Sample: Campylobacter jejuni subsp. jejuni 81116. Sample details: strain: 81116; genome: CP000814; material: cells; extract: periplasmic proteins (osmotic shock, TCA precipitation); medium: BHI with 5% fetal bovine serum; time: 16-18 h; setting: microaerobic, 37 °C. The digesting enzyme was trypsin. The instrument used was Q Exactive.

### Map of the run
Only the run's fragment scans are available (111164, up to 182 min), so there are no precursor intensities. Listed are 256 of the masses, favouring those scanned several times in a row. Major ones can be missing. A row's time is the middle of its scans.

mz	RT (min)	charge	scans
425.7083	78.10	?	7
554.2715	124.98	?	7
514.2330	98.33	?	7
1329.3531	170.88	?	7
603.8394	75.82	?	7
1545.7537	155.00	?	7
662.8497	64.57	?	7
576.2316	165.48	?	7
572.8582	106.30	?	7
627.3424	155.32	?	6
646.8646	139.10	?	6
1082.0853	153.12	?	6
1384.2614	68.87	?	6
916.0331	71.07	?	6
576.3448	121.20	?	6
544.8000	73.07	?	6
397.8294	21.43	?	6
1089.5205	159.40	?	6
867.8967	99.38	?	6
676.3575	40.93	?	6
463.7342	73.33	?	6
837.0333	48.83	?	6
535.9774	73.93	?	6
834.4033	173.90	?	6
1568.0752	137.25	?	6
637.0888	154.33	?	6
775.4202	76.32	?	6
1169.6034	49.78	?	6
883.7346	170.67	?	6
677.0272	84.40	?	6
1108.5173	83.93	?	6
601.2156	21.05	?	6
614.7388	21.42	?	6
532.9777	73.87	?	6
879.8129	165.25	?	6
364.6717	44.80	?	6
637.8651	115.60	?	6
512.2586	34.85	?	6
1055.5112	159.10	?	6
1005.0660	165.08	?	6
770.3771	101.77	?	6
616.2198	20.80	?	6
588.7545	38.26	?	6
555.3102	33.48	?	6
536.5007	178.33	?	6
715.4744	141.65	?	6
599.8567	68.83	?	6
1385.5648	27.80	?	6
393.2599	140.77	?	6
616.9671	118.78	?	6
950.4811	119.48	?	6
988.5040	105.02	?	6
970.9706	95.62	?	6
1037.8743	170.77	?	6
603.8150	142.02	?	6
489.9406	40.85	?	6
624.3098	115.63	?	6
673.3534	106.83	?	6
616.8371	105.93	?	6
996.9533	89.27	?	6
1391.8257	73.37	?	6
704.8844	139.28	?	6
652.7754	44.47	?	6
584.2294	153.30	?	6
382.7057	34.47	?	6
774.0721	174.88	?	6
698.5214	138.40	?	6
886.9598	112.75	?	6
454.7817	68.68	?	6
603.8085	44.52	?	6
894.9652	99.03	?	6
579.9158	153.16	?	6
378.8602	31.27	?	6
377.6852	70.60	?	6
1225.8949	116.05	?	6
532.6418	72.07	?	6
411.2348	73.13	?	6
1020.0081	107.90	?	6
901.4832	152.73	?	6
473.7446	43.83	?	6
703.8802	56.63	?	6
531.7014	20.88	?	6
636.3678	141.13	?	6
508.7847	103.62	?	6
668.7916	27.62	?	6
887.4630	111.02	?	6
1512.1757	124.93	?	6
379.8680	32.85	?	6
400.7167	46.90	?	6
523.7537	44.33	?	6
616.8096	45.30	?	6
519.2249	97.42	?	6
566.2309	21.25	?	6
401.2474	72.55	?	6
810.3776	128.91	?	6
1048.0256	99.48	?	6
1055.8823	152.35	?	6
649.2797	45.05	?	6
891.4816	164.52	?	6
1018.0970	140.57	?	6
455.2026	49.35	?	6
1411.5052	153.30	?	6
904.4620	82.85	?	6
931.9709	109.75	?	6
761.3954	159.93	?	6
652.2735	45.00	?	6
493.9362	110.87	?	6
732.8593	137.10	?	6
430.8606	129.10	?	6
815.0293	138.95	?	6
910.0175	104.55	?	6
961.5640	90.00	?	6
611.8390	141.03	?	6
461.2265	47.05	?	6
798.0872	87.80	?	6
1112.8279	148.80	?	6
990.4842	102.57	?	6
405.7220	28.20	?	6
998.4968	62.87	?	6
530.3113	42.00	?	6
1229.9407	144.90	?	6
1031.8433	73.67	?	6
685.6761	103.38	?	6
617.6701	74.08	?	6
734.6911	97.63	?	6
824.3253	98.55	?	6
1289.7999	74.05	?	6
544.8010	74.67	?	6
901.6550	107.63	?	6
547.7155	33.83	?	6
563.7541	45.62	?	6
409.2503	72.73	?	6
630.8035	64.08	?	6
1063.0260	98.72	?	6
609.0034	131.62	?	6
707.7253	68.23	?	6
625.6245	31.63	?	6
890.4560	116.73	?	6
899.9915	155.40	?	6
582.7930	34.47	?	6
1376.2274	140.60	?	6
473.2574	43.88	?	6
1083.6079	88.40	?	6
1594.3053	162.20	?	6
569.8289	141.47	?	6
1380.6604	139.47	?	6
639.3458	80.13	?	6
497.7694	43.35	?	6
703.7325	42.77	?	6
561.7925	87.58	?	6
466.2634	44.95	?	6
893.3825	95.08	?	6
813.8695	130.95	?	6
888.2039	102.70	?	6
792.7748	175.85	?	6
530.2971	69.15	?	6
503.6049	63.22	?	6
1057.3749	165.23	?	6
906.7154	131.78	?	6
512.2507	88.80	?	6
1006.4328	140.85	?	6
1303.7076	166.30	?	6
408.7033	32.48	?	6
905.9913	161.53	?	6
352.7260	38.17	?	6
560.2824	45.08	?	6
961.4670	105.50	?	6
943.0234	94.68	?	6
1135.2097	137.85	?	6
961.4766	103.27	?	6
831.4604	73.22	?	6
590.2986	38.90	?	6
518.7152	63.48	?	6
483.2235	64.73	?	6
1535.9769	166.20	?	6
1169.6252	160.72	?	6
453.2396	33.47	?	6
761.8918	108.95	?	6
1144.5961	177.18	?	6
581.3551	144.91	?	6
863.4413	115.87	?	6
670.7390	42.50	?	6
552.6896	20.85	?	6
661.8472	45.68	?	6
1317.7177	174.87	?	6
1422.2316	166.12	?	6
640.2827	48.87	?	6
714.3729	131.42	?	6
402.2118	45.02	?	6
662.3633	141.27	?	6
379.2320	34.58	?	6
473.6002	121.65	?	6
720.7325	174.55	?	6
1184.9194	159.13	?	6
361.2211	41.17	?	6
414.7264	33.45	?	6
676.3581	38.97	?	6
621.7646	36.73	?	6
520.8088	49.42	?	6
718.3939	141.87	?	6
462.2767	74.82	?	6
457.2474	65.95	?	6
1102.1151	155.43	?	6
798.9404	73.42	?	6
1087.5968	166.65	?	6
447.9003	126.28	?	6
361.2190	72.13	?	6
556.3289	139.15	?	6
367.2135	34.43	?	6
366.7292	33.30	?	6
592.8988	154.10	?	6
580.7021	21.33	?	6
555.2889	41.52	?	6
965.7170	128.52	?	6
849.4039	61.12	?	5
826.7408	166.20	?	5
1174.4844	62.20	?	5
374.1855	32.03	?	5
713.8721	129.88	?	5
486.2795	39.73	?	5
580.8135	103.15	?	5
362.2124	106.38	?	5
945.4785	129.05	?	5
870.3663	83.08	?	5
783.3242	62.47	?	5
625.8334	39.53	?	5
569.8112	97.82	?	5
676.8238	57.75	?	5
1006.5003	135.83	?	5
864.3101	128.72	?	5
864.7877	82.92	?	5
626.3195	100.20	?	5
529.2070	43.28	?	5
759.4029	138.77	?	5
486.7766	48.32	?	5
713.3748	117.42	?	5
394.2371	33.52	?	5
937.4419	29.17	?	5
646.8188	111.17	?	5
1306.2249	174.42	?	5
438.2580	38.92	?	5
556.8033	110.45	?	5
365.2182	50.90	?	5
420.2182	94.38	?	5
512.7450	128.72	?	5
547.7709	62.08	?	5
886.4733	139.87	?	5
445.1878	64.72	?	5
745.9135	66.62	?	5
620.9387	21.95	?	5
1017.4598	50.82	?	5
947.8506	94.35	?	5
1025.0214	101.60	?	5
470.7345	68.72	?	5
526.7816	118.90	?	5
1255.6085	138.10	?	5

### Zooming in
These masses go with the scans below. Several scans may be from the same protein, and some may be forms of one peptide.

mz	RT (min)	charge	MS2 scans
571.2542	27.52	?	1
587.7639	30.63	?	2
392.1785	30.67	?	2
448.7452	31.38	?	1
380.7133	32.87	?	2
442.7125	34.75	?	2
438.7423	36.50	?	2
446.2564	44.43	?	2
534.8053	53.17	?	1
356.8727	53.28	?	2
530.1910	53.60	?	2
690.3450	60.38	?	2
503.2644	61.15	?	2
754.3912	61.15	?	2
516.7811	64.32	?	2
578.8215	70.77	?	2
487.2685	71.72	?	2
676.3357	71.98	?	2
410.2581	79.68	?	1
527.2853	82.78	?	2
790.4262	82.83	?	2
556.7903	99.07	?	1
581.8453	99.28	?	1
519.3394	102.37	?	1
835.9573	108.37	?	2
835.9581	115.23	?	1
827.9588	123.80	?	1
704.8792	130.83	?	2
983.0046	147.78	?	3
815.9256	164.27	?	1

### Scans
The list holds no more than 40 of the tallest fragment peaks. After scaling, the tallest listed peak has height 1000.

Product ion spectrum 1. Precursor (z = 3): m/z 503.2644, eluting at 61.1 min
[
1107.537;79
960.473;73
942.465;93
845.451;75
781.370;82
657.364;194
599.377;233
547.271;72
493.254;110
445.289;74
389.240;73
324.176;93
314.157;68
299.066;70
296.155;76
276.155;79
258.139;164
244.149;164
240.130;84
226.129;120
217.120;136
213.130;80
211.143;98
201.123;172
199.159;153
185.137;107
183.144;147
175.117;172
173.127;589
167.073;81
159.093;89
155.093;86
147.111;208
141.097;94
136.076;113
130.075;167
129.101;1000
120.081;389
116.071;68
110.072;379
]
Ion assignments:
mz,ion
175.117,y1 +R
445.289,y4 +AAK
657.364,y6 +PD
845.451,y8 +ST
960.473,y9 +D
1107.537,y10 +F
201.123,b2 +SI
942.465,y9-H2O
173.127,a2
120.081,imm F
Shortlist:
- SITVFDSTPDAAKR (confidence 99%)
From: Periplasmic protein (FCT93_04700, A0A5T0T1N0)

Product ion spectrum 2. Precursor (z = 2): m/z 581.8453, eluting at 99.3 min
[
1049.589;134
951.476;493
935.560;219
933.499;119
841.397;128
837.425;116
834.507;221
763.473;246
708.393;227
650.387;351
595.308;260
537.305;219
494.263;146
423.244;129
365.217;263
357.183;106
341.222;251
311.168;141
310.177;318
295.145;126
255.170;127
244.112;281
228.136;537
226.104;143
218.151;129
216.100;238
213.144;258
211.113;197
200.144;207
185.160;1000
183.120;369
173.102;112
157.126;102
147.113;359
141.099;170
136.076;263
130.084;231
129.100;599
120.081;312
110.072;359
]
Ion assignments:
mz,ion
147.113,y1 +K
310.177,y2 +Y
537.305,y4 +NL
650.387,y5 +L
763.473,y6 +I
834.507,y7 +A
935.560,y8 +T
1049.589,y9 +N
228.136,b2 +IN
311.168,b3-H2O
341.222,internal ILN
136.076,imm Y
Shortlist:
- INTAILNLYK (confidence 99%)
From: Outer membrane protein assembly factor BamA (GFF90_04755, A0A5Y1PWW4)

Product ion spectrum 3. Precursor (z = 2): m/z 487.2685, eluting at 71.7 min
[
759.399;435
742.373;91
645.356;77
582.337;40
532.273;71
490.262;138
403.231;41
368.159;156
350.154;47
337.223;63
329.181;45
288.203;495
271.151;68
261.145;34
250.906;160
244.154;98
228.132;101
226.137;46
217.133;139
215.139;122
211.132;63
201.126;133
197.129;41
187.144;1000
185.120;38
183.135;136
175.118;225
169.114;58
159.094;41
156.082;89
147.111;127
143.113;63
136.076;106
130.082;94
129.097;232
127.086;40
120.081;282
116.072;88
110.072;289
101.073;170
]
Ion assignments:
mz,ion
175.118,y1 +R
288.203,y2 +I
403.231,y3 +D
532.273,y4 +E
645.356,y5 +I
759.399,y6 +N
215.139,b2 +TI
329.181,b3 +N
742.373,y6-NH3
197.129,b2-H2O
187.144,a2
228.132,internal IN
Shortlist:
- TINIEDIR (confidence 99%)
From: Outer membrane protein assembly factor BamA (GFF90_04755, A0A5Y1PWW4)

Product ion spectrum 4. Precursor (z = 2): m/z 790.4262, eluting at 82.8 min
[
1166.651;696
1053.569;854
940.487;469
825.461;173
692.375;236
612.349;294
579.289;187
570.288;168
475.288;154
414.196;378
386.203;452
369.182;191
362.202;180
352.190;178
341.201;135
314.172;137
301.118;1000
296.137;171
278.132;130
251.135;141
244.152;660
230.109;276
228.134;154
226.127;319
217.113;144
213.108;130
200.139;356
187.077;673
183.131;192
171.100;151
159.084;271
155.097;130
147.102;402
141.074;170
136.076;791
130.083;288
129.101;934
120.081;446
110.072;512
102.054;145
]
Ion assignments:
mz,ion
362.202,y4
475.288,y5 +L
612.349,y6 +H
825.461,y8 +NV
940.487,y9 +D
1053.569,y10 +I
1166.651,y11 +I
301.118,b3 +GEN
414.196,b4 +I
200.139,y2-H2O
386.203,a4
102.054,imm E
110.072,imm H
Shortlist:
- GENIIIDNVHLSGAK (confidence 99%)
From: Outer membrane protein assembly factor BamA (GFF90_04755, A0A5Y1PWW4)

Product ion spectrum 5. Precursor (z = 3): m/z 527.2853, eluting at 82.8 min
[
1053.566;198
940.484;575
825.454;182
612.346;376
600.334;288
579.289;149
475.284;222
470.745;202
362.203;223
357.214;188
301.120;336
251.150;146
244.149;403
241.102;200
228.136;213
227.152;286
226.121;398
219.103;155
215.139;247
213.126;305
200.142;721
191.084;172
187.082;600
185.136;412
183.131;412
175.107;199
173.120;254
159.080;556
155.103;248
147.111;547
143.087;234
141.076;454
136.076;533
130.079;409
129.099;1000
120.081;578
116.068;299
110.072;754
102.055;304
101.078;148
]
The same neutral mass as scan 4, in a different charge state and at about the same time. The peaks in common include that scan's y4, y5, y6, y8, y9 and y10.
Ion assignments:
mz,ion
147.111,y1 +K
362.203,y4 +SGA
475.284,y5 +L
612.346,y6 +H
825.454,y8 +NV
940.484,y9 +D
470.745,y9++
1053.566,y10 +I
102.055,imm E
110.072,imm H
Shortlist:
- GENIIIDNVHLSGAK (confidence 99%)
From: Outer membrane protein assembly factor BamA (GFF90_04755, A0A5Y1PWW4)

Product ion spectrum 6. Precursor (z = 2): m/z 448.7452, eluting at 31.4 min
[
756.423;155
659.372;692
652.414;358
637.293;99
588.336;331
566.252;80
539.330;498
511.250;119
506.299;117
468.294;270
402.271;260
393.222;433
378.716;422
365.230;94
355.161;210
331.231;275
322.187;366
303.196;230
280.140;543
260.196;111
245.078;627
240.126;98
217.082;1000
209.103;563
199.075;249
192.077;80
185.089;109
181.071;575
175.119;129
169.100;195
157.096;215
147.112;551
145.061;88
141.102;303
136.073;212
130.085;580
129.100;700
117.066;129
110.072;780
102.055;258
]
Ion assignments:
mz,ion
147.112,y1 +K
260.196,y2 +L
331.231,y3 +A
468.294,y4 +H
539.330,y5 +A
652.414,y6 +I
245.078,b2 +DE
566.252,b5 +IAH
637.293,b6 +A
130.085,y1-NH3
217.082,a2
280.140,internal AHA
322.187,internal IAH
393.222,internal IAHA
102.055,imm E
110.072,imm H
Shortlist:
- DEIAHALK (confidence 99%)
From: Large ribosomal subunit protein bL9 (rplI, A8FL82)

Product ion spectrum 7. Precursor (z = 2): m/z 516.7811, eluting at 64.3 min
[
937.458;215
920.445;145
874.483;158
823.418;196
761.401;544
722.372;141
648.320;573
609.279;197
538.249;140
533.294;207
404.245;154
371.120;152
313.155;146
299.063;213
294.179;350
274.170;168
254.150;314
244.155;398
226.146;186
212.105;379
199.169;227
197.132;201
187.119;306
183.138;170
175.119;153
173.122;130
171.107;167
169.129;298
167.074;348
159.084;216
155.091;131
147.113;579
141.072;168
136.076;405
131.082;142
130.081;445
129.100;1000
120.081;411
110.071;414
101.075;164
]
Ion assignments:
mz,ion
147.113,y1 +K
404.245,y4 +GSI
533.294,y5 +E
648.320,y6 +D
761.401,y7 +L
874.483,y8 +L
254.150,b3-H2O
131.082,a2
Shortlist:
- GTLLDEGSIK (confidence 99%)
From: Outer membrane protein assembly factor BamA (GFF90_04755, A0A5Y1PWW4)

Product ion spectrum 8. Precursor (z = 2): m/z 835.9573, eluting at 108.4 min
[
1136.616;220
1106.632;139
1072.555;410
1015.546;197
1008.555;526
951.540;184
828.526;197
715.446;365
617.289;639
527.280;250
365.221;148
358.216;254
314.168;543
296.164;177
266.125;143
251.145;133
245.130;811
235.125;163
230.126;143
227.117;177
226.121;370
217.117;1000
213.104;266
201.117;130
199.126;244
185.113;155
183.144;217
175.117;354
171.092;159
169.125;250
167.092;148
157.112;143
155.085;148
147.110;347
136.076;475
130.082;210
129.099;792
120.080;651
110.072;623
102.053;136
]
Ion assignments:
mz,ion
175.117,y1 +R
1015.546,y9
1072.555,y10 +G
245.130,b2 +IM
358.216,b3 +I
951.540,y9-CH4SO
1008.555,y10-CH4SO
1136.616,y11-CH4SO
227.117,b2-H2O
Shortlist:
- IMIIQGPNVNM[+15.9949]LGVR (confidence 90%)
From: 3-dehydroquinate dehydratase (aroQ, A8FJM2)

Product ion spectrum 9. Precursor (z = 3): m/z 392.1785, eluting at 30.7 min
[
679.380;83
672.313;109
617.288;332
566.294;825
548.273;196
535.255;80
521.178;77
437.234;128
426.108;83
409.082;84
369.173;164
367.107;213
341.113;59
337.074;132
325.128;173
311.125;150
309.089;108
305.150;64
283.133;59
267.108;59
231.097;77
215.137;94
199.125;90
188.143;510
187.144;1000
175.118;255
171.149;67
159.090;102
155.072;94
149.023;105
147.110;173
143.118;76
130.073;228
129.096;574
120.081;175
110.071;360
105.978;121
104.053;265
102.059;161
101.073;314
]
Ion assignments:
mz,ion
535.255,y4
672.313,y5 +H
104.053,imm M
110.071,imm H
Shortlist:
- MEEIHEQMK (confidence 90%)
From: 3-dehydroquinate dehydratase (aroQ, A8FJM2)

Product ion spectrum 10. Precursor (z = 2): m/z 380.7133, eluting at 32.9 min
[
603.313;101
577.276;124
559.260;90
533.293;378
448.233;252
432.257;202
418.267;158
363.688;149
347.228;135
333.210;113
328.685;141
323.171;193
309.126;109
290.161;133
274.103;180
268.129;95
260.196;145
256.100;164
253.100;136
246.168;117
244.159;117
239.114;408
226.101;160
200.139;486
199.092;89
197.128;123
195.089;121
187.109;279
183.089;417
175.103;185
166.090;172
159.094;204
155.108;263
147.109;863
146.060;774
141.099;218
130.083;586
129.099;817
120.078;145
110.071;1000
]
Ion assignments:
mz,ion
260.196,y2 +LK
347.228,y3 +S
418.267,y4 +A
533.293,y5 +D
200.139,a2
Shortlist:
- NIDASLK (confidence 85%)
From: Phospholipid-binding protein MlaC (F0172_06950, A0A5Y9ZL50)

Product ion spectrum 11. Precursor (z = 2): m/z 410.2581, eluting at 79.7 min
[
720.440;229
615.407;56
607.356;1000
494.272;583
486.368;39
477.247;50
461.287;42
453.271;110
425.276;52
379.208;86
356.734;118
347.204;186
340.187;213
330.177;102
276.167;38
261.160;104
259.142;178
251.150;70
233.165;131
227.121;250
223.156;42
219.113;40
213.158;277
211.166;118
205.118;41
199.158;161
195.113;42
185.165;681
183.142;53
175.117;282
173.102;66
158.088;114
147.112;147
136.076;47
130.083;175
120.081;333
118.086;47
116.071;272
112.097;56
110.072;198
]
Ion assignments:
mz,ion
175.117,y1 +R
276.167,y2 +T
347.204,y3 +A
494.272,y4 +F
607.356,y5 +L
720.440,y6 +L
213.158,b2 +VL
259.142,y2-NH3
330.177,y3-NH3
477.247,y4-NH3
185.165,a2
219.113,internal FA
233.165,internal LF-CO
261.160,internal LF
120.081,imm F
Shortlist:
- VLLFATR (confidence 99%)
From: Periplasmic protein (FCT93_04700, A0A5T0T1N0)

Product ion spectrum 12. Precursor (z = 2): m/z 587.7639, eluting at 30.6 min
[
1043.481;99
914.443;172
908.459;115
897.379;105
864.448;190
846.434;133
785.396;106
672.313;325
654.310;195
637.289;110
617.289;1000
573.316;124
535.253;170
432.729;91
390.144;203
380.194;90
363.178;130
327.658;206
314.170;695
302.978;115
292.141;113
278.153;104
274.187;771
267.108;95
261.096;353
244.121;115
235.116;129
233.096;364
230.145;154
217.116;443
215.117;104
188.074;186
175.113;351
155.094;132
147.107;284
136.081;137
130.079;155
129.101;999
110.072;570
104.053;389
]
Ion assignments:
mz,ion
278.153,y2 +MK
535.253,y4 +EQ
672.313,y5 +H
785.396,y6 +I
914.443,y7 +E
1043.481,y8 +E
897.379,b7
129.101,y1-H2O
327.658,y5-H2O++
233.096,a2
380.194,internal EIH
104.053,imm M
110.072,imm H
Shortlist:
- MEEIHEQMK (confidence 99%)
From: 3-dehydroquinate dehydratase (aroQ, A8FJM2)

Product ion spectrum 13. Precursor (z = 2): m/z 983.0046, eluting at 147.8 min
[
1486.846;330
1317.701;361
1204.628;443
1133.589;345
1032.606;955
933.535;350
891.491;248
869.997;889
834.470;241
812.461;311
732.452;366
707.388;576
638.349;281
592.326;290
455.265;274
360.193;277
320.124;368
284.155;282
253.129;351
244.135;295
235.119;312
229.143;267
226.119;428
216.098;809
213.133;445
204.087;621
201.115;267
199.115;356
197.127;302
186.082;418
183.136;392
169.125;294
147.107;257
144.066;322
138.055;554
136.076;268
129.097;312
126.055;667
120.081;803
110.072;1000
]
Ion assignments:
mz,ion
834.470,y7
891.491,y8 +G
1133.589,y10 +NQ
1204.628,y11 +A
1317.701,y12 +L
216.098,b2 +SQ
707.388,y13-NH3++
320.124,internal FGD
120.081,imm F
Shortlist:
- SQFGDILANQGFDALLQK (confidence 90%)
From: Phospholipid-binding protein MlaC (F0172_06950, A0A5Y9ZL50)

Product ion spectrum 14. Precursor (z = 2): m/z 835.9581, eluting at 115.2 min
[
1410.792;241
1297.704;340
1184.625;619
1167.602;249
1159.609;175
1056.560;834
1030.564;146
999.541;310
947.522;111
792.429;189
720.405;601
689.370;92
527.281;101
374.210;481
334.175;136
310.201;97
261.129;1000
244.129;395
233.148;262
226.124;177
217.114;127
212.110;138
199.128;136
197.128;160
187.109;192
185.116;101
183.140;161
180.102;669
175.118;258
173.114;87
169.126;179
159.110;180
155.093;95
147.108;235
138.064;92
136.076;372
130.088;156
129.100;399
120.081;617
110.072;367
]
Ion assignments:
mz,ion
175.118,y1 +R
689.370,y6
999.541,y9 +PNV
1056.560,y10 +G
1184.625,y11 +Q
1297.704,y12 +I
1410.792,y13 +I
261.129,b2 +IM[+15.9949]
374.210,b3 +I
1167.602,y11-NH3
197.128,b2-CH4SO
Shortlist:
- IM[+15.9949]IIQGPNVNMLGVR (confidence 99%)
From: 3-dehydroquinate dehydratase (aroQ, A8FJM2)

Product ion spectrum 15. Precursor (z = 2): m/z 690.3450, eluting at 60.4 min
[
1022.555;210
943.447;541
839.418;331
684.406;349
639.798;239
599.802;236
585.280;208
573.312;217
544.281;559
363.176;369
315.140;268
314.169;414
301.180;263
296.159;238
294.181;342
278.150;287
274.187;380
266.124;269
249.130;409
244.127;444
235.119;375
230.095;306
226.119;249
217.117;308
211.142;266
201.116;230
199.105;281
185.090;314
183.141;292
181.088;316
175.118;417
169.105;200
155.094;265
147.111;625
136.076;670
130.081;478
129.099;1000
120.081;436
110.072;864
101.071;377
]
Ion assignments:
mz,ion
147.111,y1 +K
294.181,y2 +F
1022.555,y9
101.071,imm Q
120.081,imm F
Shortlist:
- NDQTQEATVVFK (confidence 90%)
From: Outer membrane protein assembly factor BamA (GFF90_04755, A0A5Y1PWW4)

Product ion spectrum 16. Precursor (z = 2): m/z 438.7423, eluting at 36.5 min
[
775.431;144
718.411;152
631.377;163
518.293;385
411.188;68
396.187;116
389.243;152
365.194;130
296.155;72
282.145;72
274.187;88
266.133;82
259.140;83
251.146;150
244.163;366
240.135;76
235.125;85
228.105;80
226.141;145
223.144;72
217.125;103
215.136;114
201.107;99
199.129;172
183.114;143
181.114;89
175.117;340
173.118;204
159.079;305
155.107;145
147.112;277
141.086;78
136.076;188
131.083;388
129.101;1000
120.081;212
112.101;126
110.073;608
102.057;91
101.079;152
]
Ion assignments:
mz,ion
175.117,y1 +R
518.293,y4 +EIT
631.377,y5 +I
718.411,y6 +S
775.431,y7 +G
159.079,b2 +TG
259.140,y2-NH3
131.083,a2
Shortlist:
- TGSIEITR (confidence 99%)
From: Periplasmic protein (FCT93_04700, A0A5T0T1N0)

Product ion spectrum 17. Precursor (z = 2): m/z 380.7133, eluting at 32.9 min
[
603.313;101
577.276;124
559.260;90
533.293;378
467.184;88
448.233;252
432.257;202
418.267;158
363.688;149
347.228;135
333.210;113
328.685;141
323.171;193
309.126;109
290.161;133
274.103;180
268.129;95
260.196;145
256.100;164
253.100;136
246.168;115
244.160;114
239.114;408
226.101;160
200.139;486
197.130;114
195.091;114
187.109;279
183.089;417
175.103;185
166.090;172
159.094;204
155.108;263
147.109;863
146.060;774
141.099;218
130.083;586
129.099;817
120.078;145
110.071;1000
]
Same precursor as scan 10 and at about the same time. The peaks in common include that scan's y2, y3, y4 and y5.
Ion assignments:
mz,ion
260.196,y2 +LK
347.228,y3 +S
418.267,y4 +A
533.293,y5 +D
200.139,a2
Shortlist:
- NIDASLK (confidence 85%)
From: Phospholipid-binding protein MlaC (F0172_06950, A0A5Y9ZL50)

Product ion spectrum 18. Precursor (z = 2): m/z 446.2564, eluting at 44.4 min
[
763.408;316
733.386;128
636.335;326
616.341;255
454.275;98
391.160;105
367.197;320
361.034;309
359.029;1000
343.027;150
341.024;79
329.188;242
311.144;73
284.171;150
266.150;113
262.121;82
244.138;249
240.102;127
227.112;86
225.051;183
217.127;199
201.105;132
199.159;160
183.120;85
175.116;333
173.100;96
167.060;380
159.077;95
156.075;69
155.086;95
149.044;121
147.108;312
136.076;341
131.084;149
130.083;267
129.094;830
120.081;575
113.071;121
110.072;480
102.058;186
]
Ion assignments:
mz,ion
175.116,y1 +R
616.341,y5
763.408,y6 +F
120.081,imm F
Shortlist:
- KFNVLDR (confidence 95%)
From: Periplasmic protein (FCT93_04700, A0A5T0T1N0)

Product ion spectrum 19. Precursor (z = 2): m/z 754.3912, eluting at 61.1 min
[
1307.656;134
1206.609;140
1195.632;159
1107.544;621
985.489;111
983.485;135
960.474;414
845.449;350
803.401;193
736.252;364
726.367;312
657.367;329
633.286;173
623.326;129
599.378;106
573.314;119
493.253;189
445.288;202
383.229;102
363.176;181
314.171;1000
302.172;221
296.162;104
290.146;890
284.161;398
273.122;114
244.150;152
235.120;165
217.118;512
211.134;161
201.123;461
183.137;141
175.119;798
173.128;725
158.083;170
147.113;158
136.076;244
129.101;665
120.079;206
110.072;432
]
Same neutral mass as scan 1, in a different charge state and at about the same time. Recurring here: that scan's b2, y1, y4, y6, y8, y9 and y10.
Ion assignments:
mz,ion
175.119,y1 +R
445.288,y4 +AAK
657.367,y6 +PD
845.449,y8 +ST
960.474,y9 +D
1107.544,y10 +F
1206.609,y11 +V
1307.656,y12 +T
201.123,b2 +SI
302.172,b3 +T
284.161,b3-H2O
383.229,b4-H2O
173.128,a2
120.079,imm F
Shortlist:
- SITVFDSTPDAAKR (confidence 99%)
From: Periplasmic protein (FCT93_04700, A0A5T0T1N0)

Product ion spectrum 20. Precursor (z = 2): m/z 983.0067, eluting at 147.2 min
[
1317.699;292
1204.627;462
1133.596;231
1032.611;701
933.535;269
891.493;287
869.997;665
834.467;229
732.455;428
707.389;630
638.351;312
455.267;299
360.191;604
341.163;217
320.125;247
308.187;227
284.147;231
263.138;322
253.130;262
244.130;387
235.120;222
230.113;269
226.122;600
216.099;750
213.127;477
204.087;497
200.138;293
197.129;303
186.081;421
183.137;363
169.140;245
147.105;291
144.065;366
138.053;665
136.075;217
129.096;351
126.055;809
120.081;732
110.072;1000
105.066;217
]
Same precursor as scan 13. Recurring here: scan 13's b2, y7, y8, y10, y11 and y12.
Ion assignments:
mz,ion
834.467,y7
891.493,y8 +G
1133.596,y10 +NQ
1204.627,y11 +A
1317.699,y12 +L
216.099,b2 +SQ
707.389,y13-NH3++
320.125,internal FGD
120.081,imm F
Shortlist:
- SQFGDILANQGFDALLQK (confidence 90%)
From: Phospholipid-binding protein MlaC (F0172_06950, A0A5Y9ZL50)

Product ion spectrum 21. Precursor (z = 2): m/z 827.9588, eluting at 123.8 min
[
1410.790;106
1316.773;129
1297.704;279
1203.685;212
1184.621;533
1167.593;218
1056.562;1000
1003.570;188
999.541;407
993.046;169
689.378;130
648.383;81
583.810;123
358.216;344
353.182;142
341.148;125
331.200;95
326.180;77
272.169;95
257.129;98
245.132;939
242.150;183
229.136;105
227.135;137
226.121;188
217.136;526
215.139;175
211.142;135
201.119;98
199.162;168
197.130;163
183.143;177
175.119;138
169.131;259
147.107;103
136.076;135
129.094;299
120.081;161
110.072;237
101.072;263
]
Relative to scan 8, this peptide measures about 16.00 Da lighter. Shared peaks include scan 8's b2, b3 and y1. Shifted by that mass: scan 8's y9 to 999.541, y10 to 1056.562.
Ion assignments:
mz,ion
175.119,y1 +R
689.378,y6
999.541,y9 +PNV
1056.562,y10 +G
1184.621,y11 +Q
1297.704,y12 +I
1410.790,y13 +I
245.132,b2 +IM
358.216,b3 +I
1167.593,y11-NH3
217.136,a2
242.150,internal IQ
101.072,imm Q
Shortlist:
- IMIIQGPNVNMLGVR (confidence 99%)
From: 3-dehydroquinate dehydratase (aroQ, A8FJM2)

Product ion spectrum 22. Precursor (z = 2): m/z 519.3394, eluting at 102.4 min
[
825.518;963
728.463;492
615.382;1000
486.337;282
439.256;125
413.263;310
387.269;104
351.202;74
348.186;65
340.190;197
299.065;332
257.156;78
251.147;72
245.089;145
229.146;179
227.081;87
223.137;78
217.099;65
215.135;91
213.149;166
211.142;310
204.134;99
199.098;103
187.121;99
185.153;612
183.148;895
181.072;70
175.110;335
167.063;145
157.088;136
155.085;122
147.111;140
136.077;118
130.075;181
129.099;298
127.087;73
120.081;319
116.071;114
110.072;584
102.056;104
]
Ion assignments:
mz,ion
387.269,y3 +IVR
486.337,y4 +V
615.382,y5 +E
728.463,y6 +I
825.518,y7 +P
413.263,y7++
257.156,y2-NH3
439.256,internal VPIE
102.056,imm E
Shortlist:
- IVPIEVIVR (confidence 99%)
From: Phosphoribosylaminoimidazole-succinocarboxamide synthase (purC, A8FKT8)

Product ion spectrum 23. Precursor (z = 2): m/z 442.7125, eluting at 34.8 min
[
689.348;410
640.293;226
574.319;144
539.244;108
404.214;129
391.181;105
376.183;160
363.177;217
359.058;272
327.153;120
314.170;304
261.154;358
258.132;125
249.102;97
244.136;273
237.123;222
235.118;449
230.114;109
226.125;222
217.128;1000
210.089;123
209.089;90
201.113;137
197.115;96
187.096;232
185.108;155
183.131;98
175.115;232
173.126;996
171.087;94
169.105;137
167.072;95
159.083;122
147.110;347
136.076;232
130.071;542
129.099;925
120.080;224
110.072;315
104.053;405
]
Ion assignments:
mz,ion
147.110,y1 +K
261.154,y2 +N
376.183,y3 +D
539.244,y4 +Y
640.293,y5 +T
104.053,imm M
136.076,imm Y
Shortlist:
- MLTYDNK (confidence 99%)
From: Periplasmic protein (F9S17_04495, A0A626TSA5)

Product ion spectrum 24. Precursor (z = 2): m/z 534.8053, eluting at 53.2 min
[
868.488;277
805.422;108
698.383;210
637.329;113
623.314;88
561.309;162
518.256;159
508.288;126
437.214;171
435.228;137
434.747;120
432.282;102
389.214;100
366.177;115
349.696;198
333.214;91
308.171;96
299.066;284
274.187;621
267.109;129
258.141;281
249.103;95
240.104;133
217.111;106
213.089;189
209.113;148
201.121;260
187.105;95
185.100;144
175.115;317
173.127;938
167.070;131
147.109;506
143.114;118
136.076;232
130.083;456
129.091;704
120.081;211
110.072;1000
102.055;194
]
Ion assignments:
mz,ion
333.214,y3 +SVK
432.282,y4 +V
698.383,y6 +HE
349.696,y6++
868.488,y8 +GL
434.747,y8++
201.121,b2 +SL
258.141,b3 +G
508.288,b5 +LH
637.329,b6 +E
805.422,b8-H2O
173.127,a2
308.171,internal GLH
366.177,internal HEV
437.214,internal GLHE
102.055,imm E
110.072,imm H
Shortlist:
- SLGLHEVSVK (confidence 50%)
- SLGIHEVSVK (confidence 50%)
From: Large ribosomal subunit protein bL9 (rplI, A8FL82)

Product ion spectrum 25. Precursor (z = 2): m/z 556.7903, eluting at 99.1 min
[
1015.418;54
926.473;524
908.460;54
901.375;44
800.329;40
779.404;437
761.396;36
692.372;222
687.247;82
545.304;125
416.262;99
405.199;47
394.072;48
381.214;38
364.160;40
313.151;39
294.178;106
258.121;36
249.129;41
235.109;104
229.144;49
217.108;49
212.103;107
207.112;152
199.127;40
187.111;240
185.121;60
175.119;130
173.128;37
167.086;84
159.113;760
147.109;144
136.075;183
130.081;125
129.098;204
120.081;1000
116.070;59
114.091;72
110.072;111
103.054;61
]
Ion assignments:
mz,ion
175.119,y1 +R
416.262,y3 +QI
545.304,y4 +E
692.372,y5 +F
779.404,y6 +S
926.473,y7 +F
761.396,y6-H2O
908.460,y7-H2O
159.113,a2
207.112,internal FS-CO
235.109,internal FS
120.081,imm F
Shortlist:
- SVFSFEQIR (confidence 99%)
From: Periplasmic protein (F9S17_04495, A0A626TSA5)

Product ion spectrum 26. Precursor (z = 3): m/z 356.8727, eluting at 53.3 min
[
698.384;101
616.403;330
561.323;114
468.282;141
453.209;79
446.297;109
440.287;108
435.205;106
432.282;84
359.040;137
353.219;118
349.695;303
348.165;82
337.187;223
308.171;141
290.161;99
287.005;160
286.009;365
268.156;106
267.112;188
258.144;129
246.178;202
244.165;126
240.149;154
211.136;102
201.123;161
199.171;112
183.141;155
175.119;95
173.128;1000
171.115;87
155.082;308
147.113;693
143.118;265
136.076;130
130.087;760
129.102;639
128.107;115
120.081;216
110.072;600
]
Ion assignments:
mz,ion
147.113,y1 +K
246.178,y2 +V
432.282,y4 +VS
561.323,y5 +E
698.384,y6 +H
349.695,y6++
201.123,b2 +SL
258.144,b3 +G
129.102,y1-H2O
130.087,y1-NH3
353.219,b4-H2O
173.128,a2
308.171,internal GLH
453.209,internal HEVS
110.072,imm H
Shortlist:
- SLGLHEVSVK (confidence 50%)
- SLGIHEVSVK (confidence 50%)
From: Large ribosomal subunit protein bL9 (rplI, A8FL82)

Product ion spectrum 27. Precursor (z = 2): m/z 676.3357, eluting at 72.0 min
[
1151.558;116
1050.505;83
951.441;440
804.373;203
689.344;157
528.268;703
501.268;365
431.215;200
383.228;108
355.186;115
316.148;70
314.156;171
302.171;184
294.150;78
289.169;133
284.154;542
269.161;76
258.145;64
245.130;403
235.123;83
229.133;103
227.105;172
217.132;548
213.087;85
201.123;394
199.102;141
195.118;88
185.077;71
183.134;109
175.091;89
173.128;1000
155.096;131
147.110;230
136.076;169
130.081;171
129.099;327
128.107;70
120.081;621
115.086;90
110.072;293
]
Against scan 19, this peptide measures about 156.11 Da lighter. The peaks in common include that scan's b2 and b3. Moved by the same mass: scan 19's y6 to 501.268 (y5 here), y8 to 689.344 (y7 here), y9 to 804.373 (y8 here), y10 to 951.441 (y9 here), y11 to 1050.505 (y10 here).
Ion assignments:
mz,ion
501.268,y5
689.344,y7 +ST
804.373,y8 +D
951.441,y9 +F
1050.505,y10 +V
1151.558,y11 +T
201.123,b2 +SI
302.171,b3 +T
383.228,b4-H2O
173.128,a2
120.081,imm F
Shortlist:
- SITVFDSTPDAAK (confidence 90%)
From: Periplasmic protein (FCT93_04700, A0A5T0T1N0)

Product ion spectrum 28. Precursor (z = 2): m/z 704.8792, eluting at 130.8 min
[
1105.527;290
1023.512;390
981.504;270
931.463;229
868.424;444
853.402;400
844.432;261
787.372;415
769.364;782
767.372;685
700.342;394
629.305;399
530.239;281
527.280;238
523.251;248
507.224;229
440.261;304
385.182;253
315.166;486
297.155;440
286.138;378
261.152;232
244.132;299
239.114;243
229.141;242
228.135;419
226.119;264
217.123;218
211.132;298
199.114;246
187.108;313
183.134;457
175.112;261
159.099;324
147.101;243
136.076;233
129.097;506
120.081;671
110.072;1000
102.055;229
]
Ion assignments:
mz,ion
523.251,y4
767.372,y6 +PF
868.424,y7 +T
981.504,y8 +L
228.135,b2 +IN
315.166,b3 +S
244.132,y2-NH3
297.155,b3-H2O
507.224,internal PFFD
120.081,imm F
Shortlist:
- INSILTPFFDNK (confidence 99%)
From: Phosphoribosylaminoimidazole-succinocarboxamide synthase (purC, A8FKT8)

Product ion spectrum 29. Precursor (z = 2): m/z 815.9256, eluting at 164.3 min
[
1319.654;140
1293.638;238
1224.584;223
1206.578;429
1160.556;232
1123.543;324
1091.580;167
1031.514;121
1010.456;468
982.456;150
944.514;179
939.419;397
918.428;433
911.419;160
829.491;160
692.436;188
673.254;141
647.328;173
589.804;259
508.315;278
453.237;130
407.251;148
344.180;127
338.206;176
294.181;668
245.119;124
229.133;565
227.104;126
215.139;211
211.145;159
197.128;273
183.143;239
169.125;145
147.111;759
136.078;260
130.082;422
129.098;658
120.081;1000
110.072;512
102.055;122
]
Ion assignments:
mz,ion
147.111,y1 +K
294.181,y2 +F
508.315,y4 +TL
692.436,y6 +AI
829.491,y7 +H
944.514,y8 +D
1091.580,y9 +F
589.804,y10++ +S
1293.638,y11 +D
647.328,y11++
338.206,b3 +[-17.0265]-QII
453.237,b4 +D
939.419,b8
1010.456,b9 +A
1123.543,b10 +I
1224.584,b11 +T
1206.578,b11-H2O
1319.654,b12-H2O
197.128,a2
911.419,a8
982.456,a9
215.139,internal IT
110.072,imm H
120.081,imm F
Shortlist:
- [-17.0265]-QIIDSFDHAITLFK (confidence 99%)
From: 6-carboxy-5,6,7,8-tetrahydropterin synthase (APU83_06465, A0A5T0Z7E3)

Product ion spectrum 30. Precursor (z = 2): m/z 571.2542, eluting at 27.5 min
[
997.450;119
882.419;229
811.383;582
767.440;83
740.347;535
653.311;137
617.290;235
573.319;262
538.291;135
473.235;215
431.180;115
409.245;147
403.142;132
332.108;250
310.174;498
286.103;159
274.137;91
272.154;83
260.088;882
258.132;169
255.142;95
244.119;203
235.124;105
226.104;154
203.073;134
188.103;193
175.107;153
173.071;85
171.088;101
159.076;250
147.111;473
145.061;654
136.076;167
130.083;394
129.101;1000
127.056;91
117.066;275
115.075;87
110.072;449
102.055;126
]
Ion assignments:
mz,ion
147.111,y1 +K
310.174,y2 +Y
409.245,y3 +V
538.291,y4 +E
653.311,y5 +D
740.347,y6 +S
811.383,y7 +A
882.419,y8 +A
997.450,y9 +D
145.061,b2 +SG
260.088,b3 +D
129.101,y1-H2O
117.066,a2
159.076,internal AS
332.108,internal SDE
431.180,internal SDEV
102.055,imm E
136.076,imm Y
Shortlist:
- SGDAASDEVYK (confidence 99%)
From: Periplasmic protein (FCT93_04700, A0A5T0T1N0)

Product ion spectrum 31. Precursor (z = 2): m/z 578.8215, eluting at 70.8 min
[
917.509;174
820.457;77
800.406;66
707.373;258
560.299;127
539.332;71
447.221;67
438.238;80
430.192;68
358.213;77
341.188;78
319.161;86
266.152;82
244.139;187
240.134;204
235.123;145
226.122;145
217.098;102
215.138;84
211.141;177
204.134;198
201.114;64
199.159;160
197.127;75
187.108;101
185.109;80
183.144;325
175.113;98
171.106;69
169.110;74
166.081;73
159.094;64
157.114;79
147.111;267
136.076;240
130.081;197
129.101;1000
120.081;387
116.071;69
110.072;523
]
Ion assignments:
mz,ion
147.111,y1 +K
204.134,y2 +G
319.161,y3 +D
447.221,y4 +Q
560.299,y5 +L
707.373,y6 +F
820.457,y7 +I
917.509,y8 +P
240.134,b2 +[-17.0265]-QK
129.101,y1-H2O
187.108,y2-NH3
430.192,y4-NH3
358.213,internal PIF
120.081,imm F
Shortlist:
- [-17.0265]-QKPIFLQDGK (confidence 99%)
From: Periplasmic protein (F9S17_04495, A0A626TSA5)

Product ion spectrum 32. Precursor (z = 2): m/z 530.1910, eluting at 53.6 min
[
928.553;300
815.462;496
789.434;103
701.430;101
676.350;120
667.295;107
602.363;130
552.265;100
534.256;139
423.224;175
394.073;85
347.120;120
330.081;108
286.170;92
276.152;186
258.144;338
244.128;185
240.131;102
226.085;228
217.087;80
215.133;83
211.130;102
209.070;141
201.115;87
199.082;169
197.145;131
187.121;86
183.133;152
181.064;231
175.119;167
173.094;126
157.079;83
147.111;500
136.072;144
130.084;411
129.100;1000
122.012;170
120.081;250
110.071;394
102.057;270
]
Ion assignments:
mz,ion
147.111,y1 +K
276.152,y2 +E
423.224,y3 +F
394.073,b3 +DC[+45.9877]E
130.084,y1-NH3
258.144,y2-H2O
120.081,imm F
Shortlist:
- DC[+45.9877]EENFEK (confidence 25%)
From: Tyrosine recombinase XerH (xerH, Q0PA27), if the peptide is right

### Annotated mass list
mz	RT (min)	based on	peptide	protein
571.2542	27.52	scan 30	SGDAASDEVYK	Periplasmic protein (A0A5T0T1N0)
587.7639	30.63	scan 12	MEEIHEQMK	aroQ
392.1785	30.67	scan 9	MEEIHEQMK	aroQ
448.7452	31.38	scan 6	DEIAHALK	rplI
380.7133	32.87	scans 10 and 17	NIDASLK	Phospholipid-binding protein MlaC (A0A5Y9ZL50)
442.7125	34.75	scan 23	MLTYDNK	Periplasmic protein (A0A626TSA5)
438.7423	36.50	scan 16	TGSIEITR	Periplasmic protein (A0A5T0T1N0)
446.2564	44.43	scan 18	KFNVLDR	Periplasmic protein (A0A5T0T1N0)
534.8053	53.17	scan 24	SLGLHEVSVK (I or L uncertain)	rplI
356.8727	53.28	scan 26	SLGLHEVSVK (I or L uncertain)	rplI
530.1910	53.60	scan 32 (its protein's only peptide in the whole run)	DC[+45.9877]EENFEK (only a guess)	xerH, if the peptide is right (rests on one peptide)
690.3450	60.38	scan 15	NDQTQEATVVFK	Outer membrane protein assembly factor BamA (A0A5Y1PWW4)
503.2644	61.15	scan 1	SITVFDSTPDAAKR	Periplasmic protein (A0A5T0T1N0)
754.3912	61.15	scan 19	SITVFDSTPDAAKR	Periplasmic protein (A0A5T0T1N0)
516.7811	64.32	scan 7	GTLLDEGSIK	Outer membrane protein assembly factor BamA (A0A5Y1PWW4)
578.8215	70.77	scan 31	[-17.0265]-QKPIFLQDGK	Periplasmic protein (A0A626TSA5)
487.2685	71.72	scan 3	TINIEDIR	Outer membrane protein assembly factor BamA (A0A5Y1PWW4)
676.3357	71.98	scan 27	SITVFDSTPDAAK	Periplasmic protein (A0A5T0T1N0)
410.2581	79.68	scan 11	VLLFATR	Periplasmic protein (A0A5T0T1N0)
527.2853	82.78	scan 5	GENIIIDNVHLSGAK	Outer membrane protein assembly factor BamA (A0A5Y1PWW4)
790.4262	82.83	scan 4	GENIIIDNVHLSGAK	Outer membrane protein assembly factor BamA (A0A5Y1PWW4)
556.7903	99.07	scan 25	SVFSFEQIR	Periplasmic protein (A0A626TSA5)
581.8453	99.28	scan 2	INTAILNLYK	Outer membrane protein assembly factor BamA (A0A5Y1PWW4)
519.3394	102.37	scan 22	IVPIEVIVR	purC
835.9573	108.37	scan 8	IMIIQGPNVNM[+15.9949]LGVR	aroQ
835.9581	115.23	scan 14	IM[+15.9949]IIQGPNVNMLGVR	aroQ
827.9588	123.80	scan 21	IMIIQGPNVNMLGVR	aroQ
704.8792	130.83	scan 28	INSILTPFFDNK	purC
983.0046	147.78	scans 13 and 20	SQFGDILANQGFDALLQK	Phospholipid-binding protein MlaC (A0A5Y9ZL50)
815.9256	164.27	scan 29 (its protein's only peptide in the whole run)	[-17.0265]-QIIDSFDHAITLFK	6-carboxy-5,6,7,8-tetrahydropterin synthase (A0A5T0Z7E3) (rests on one peptide)

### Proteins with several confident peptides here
- Scans 1, 11, 16, 18, 19, 27 and 30: 6 peptides of Periplasmic protein (FCT93_04700, A0A5T0T1N0). These scans cover residues 137-150, 169-175, 190-200, 243-249 and 340-347 of its 400 residues.
- Scans 2, 3, 4, 5, 7 and 15: 5 peptides of Outer membrane protein assembly factor BamA (GFF90_04755, A0A5Y1PWW4). These scans cover residues 53-62, 113-122, 164-178, 291-298 and 325-336 of its 739 residues.
- Scans 6, 24 and 26: 2 peptides of Large ribosomal subunit protein bL9 (rplI, A8FL82). These scans cover residues 96-103 and 122-131 of its 147 residues.
- Scans 8, 9, 12, 14 and 21: 2 peptides of 3-dehydroquinate dehydratase (aroQ, A8FJM2). These scans cover residues 3-17 and 27-35 of its 159 residues.
- Scans 10, 13, 17 and 20: 2 peptides of Phospholipid-binding protein MlaC (F0172_06950, A0A5Y9ZL50). These scans cover residues 29-35 and 165-182 of its 189 residues.
- Scans 22 and 28: 2 peptides of Phosphoribosylaminoimidazole-succinocarboxamide synthase (purC, A8FKT8). These scans cover residues 86-94 and 159-170 of its 236 residues.
- Scans 23, 25 and 31: 3 peptides of Periplasmic protein (F9S17_04495, A0A626TSA5). These scans cover residues 93-99 and 144-162 of its 274 residues.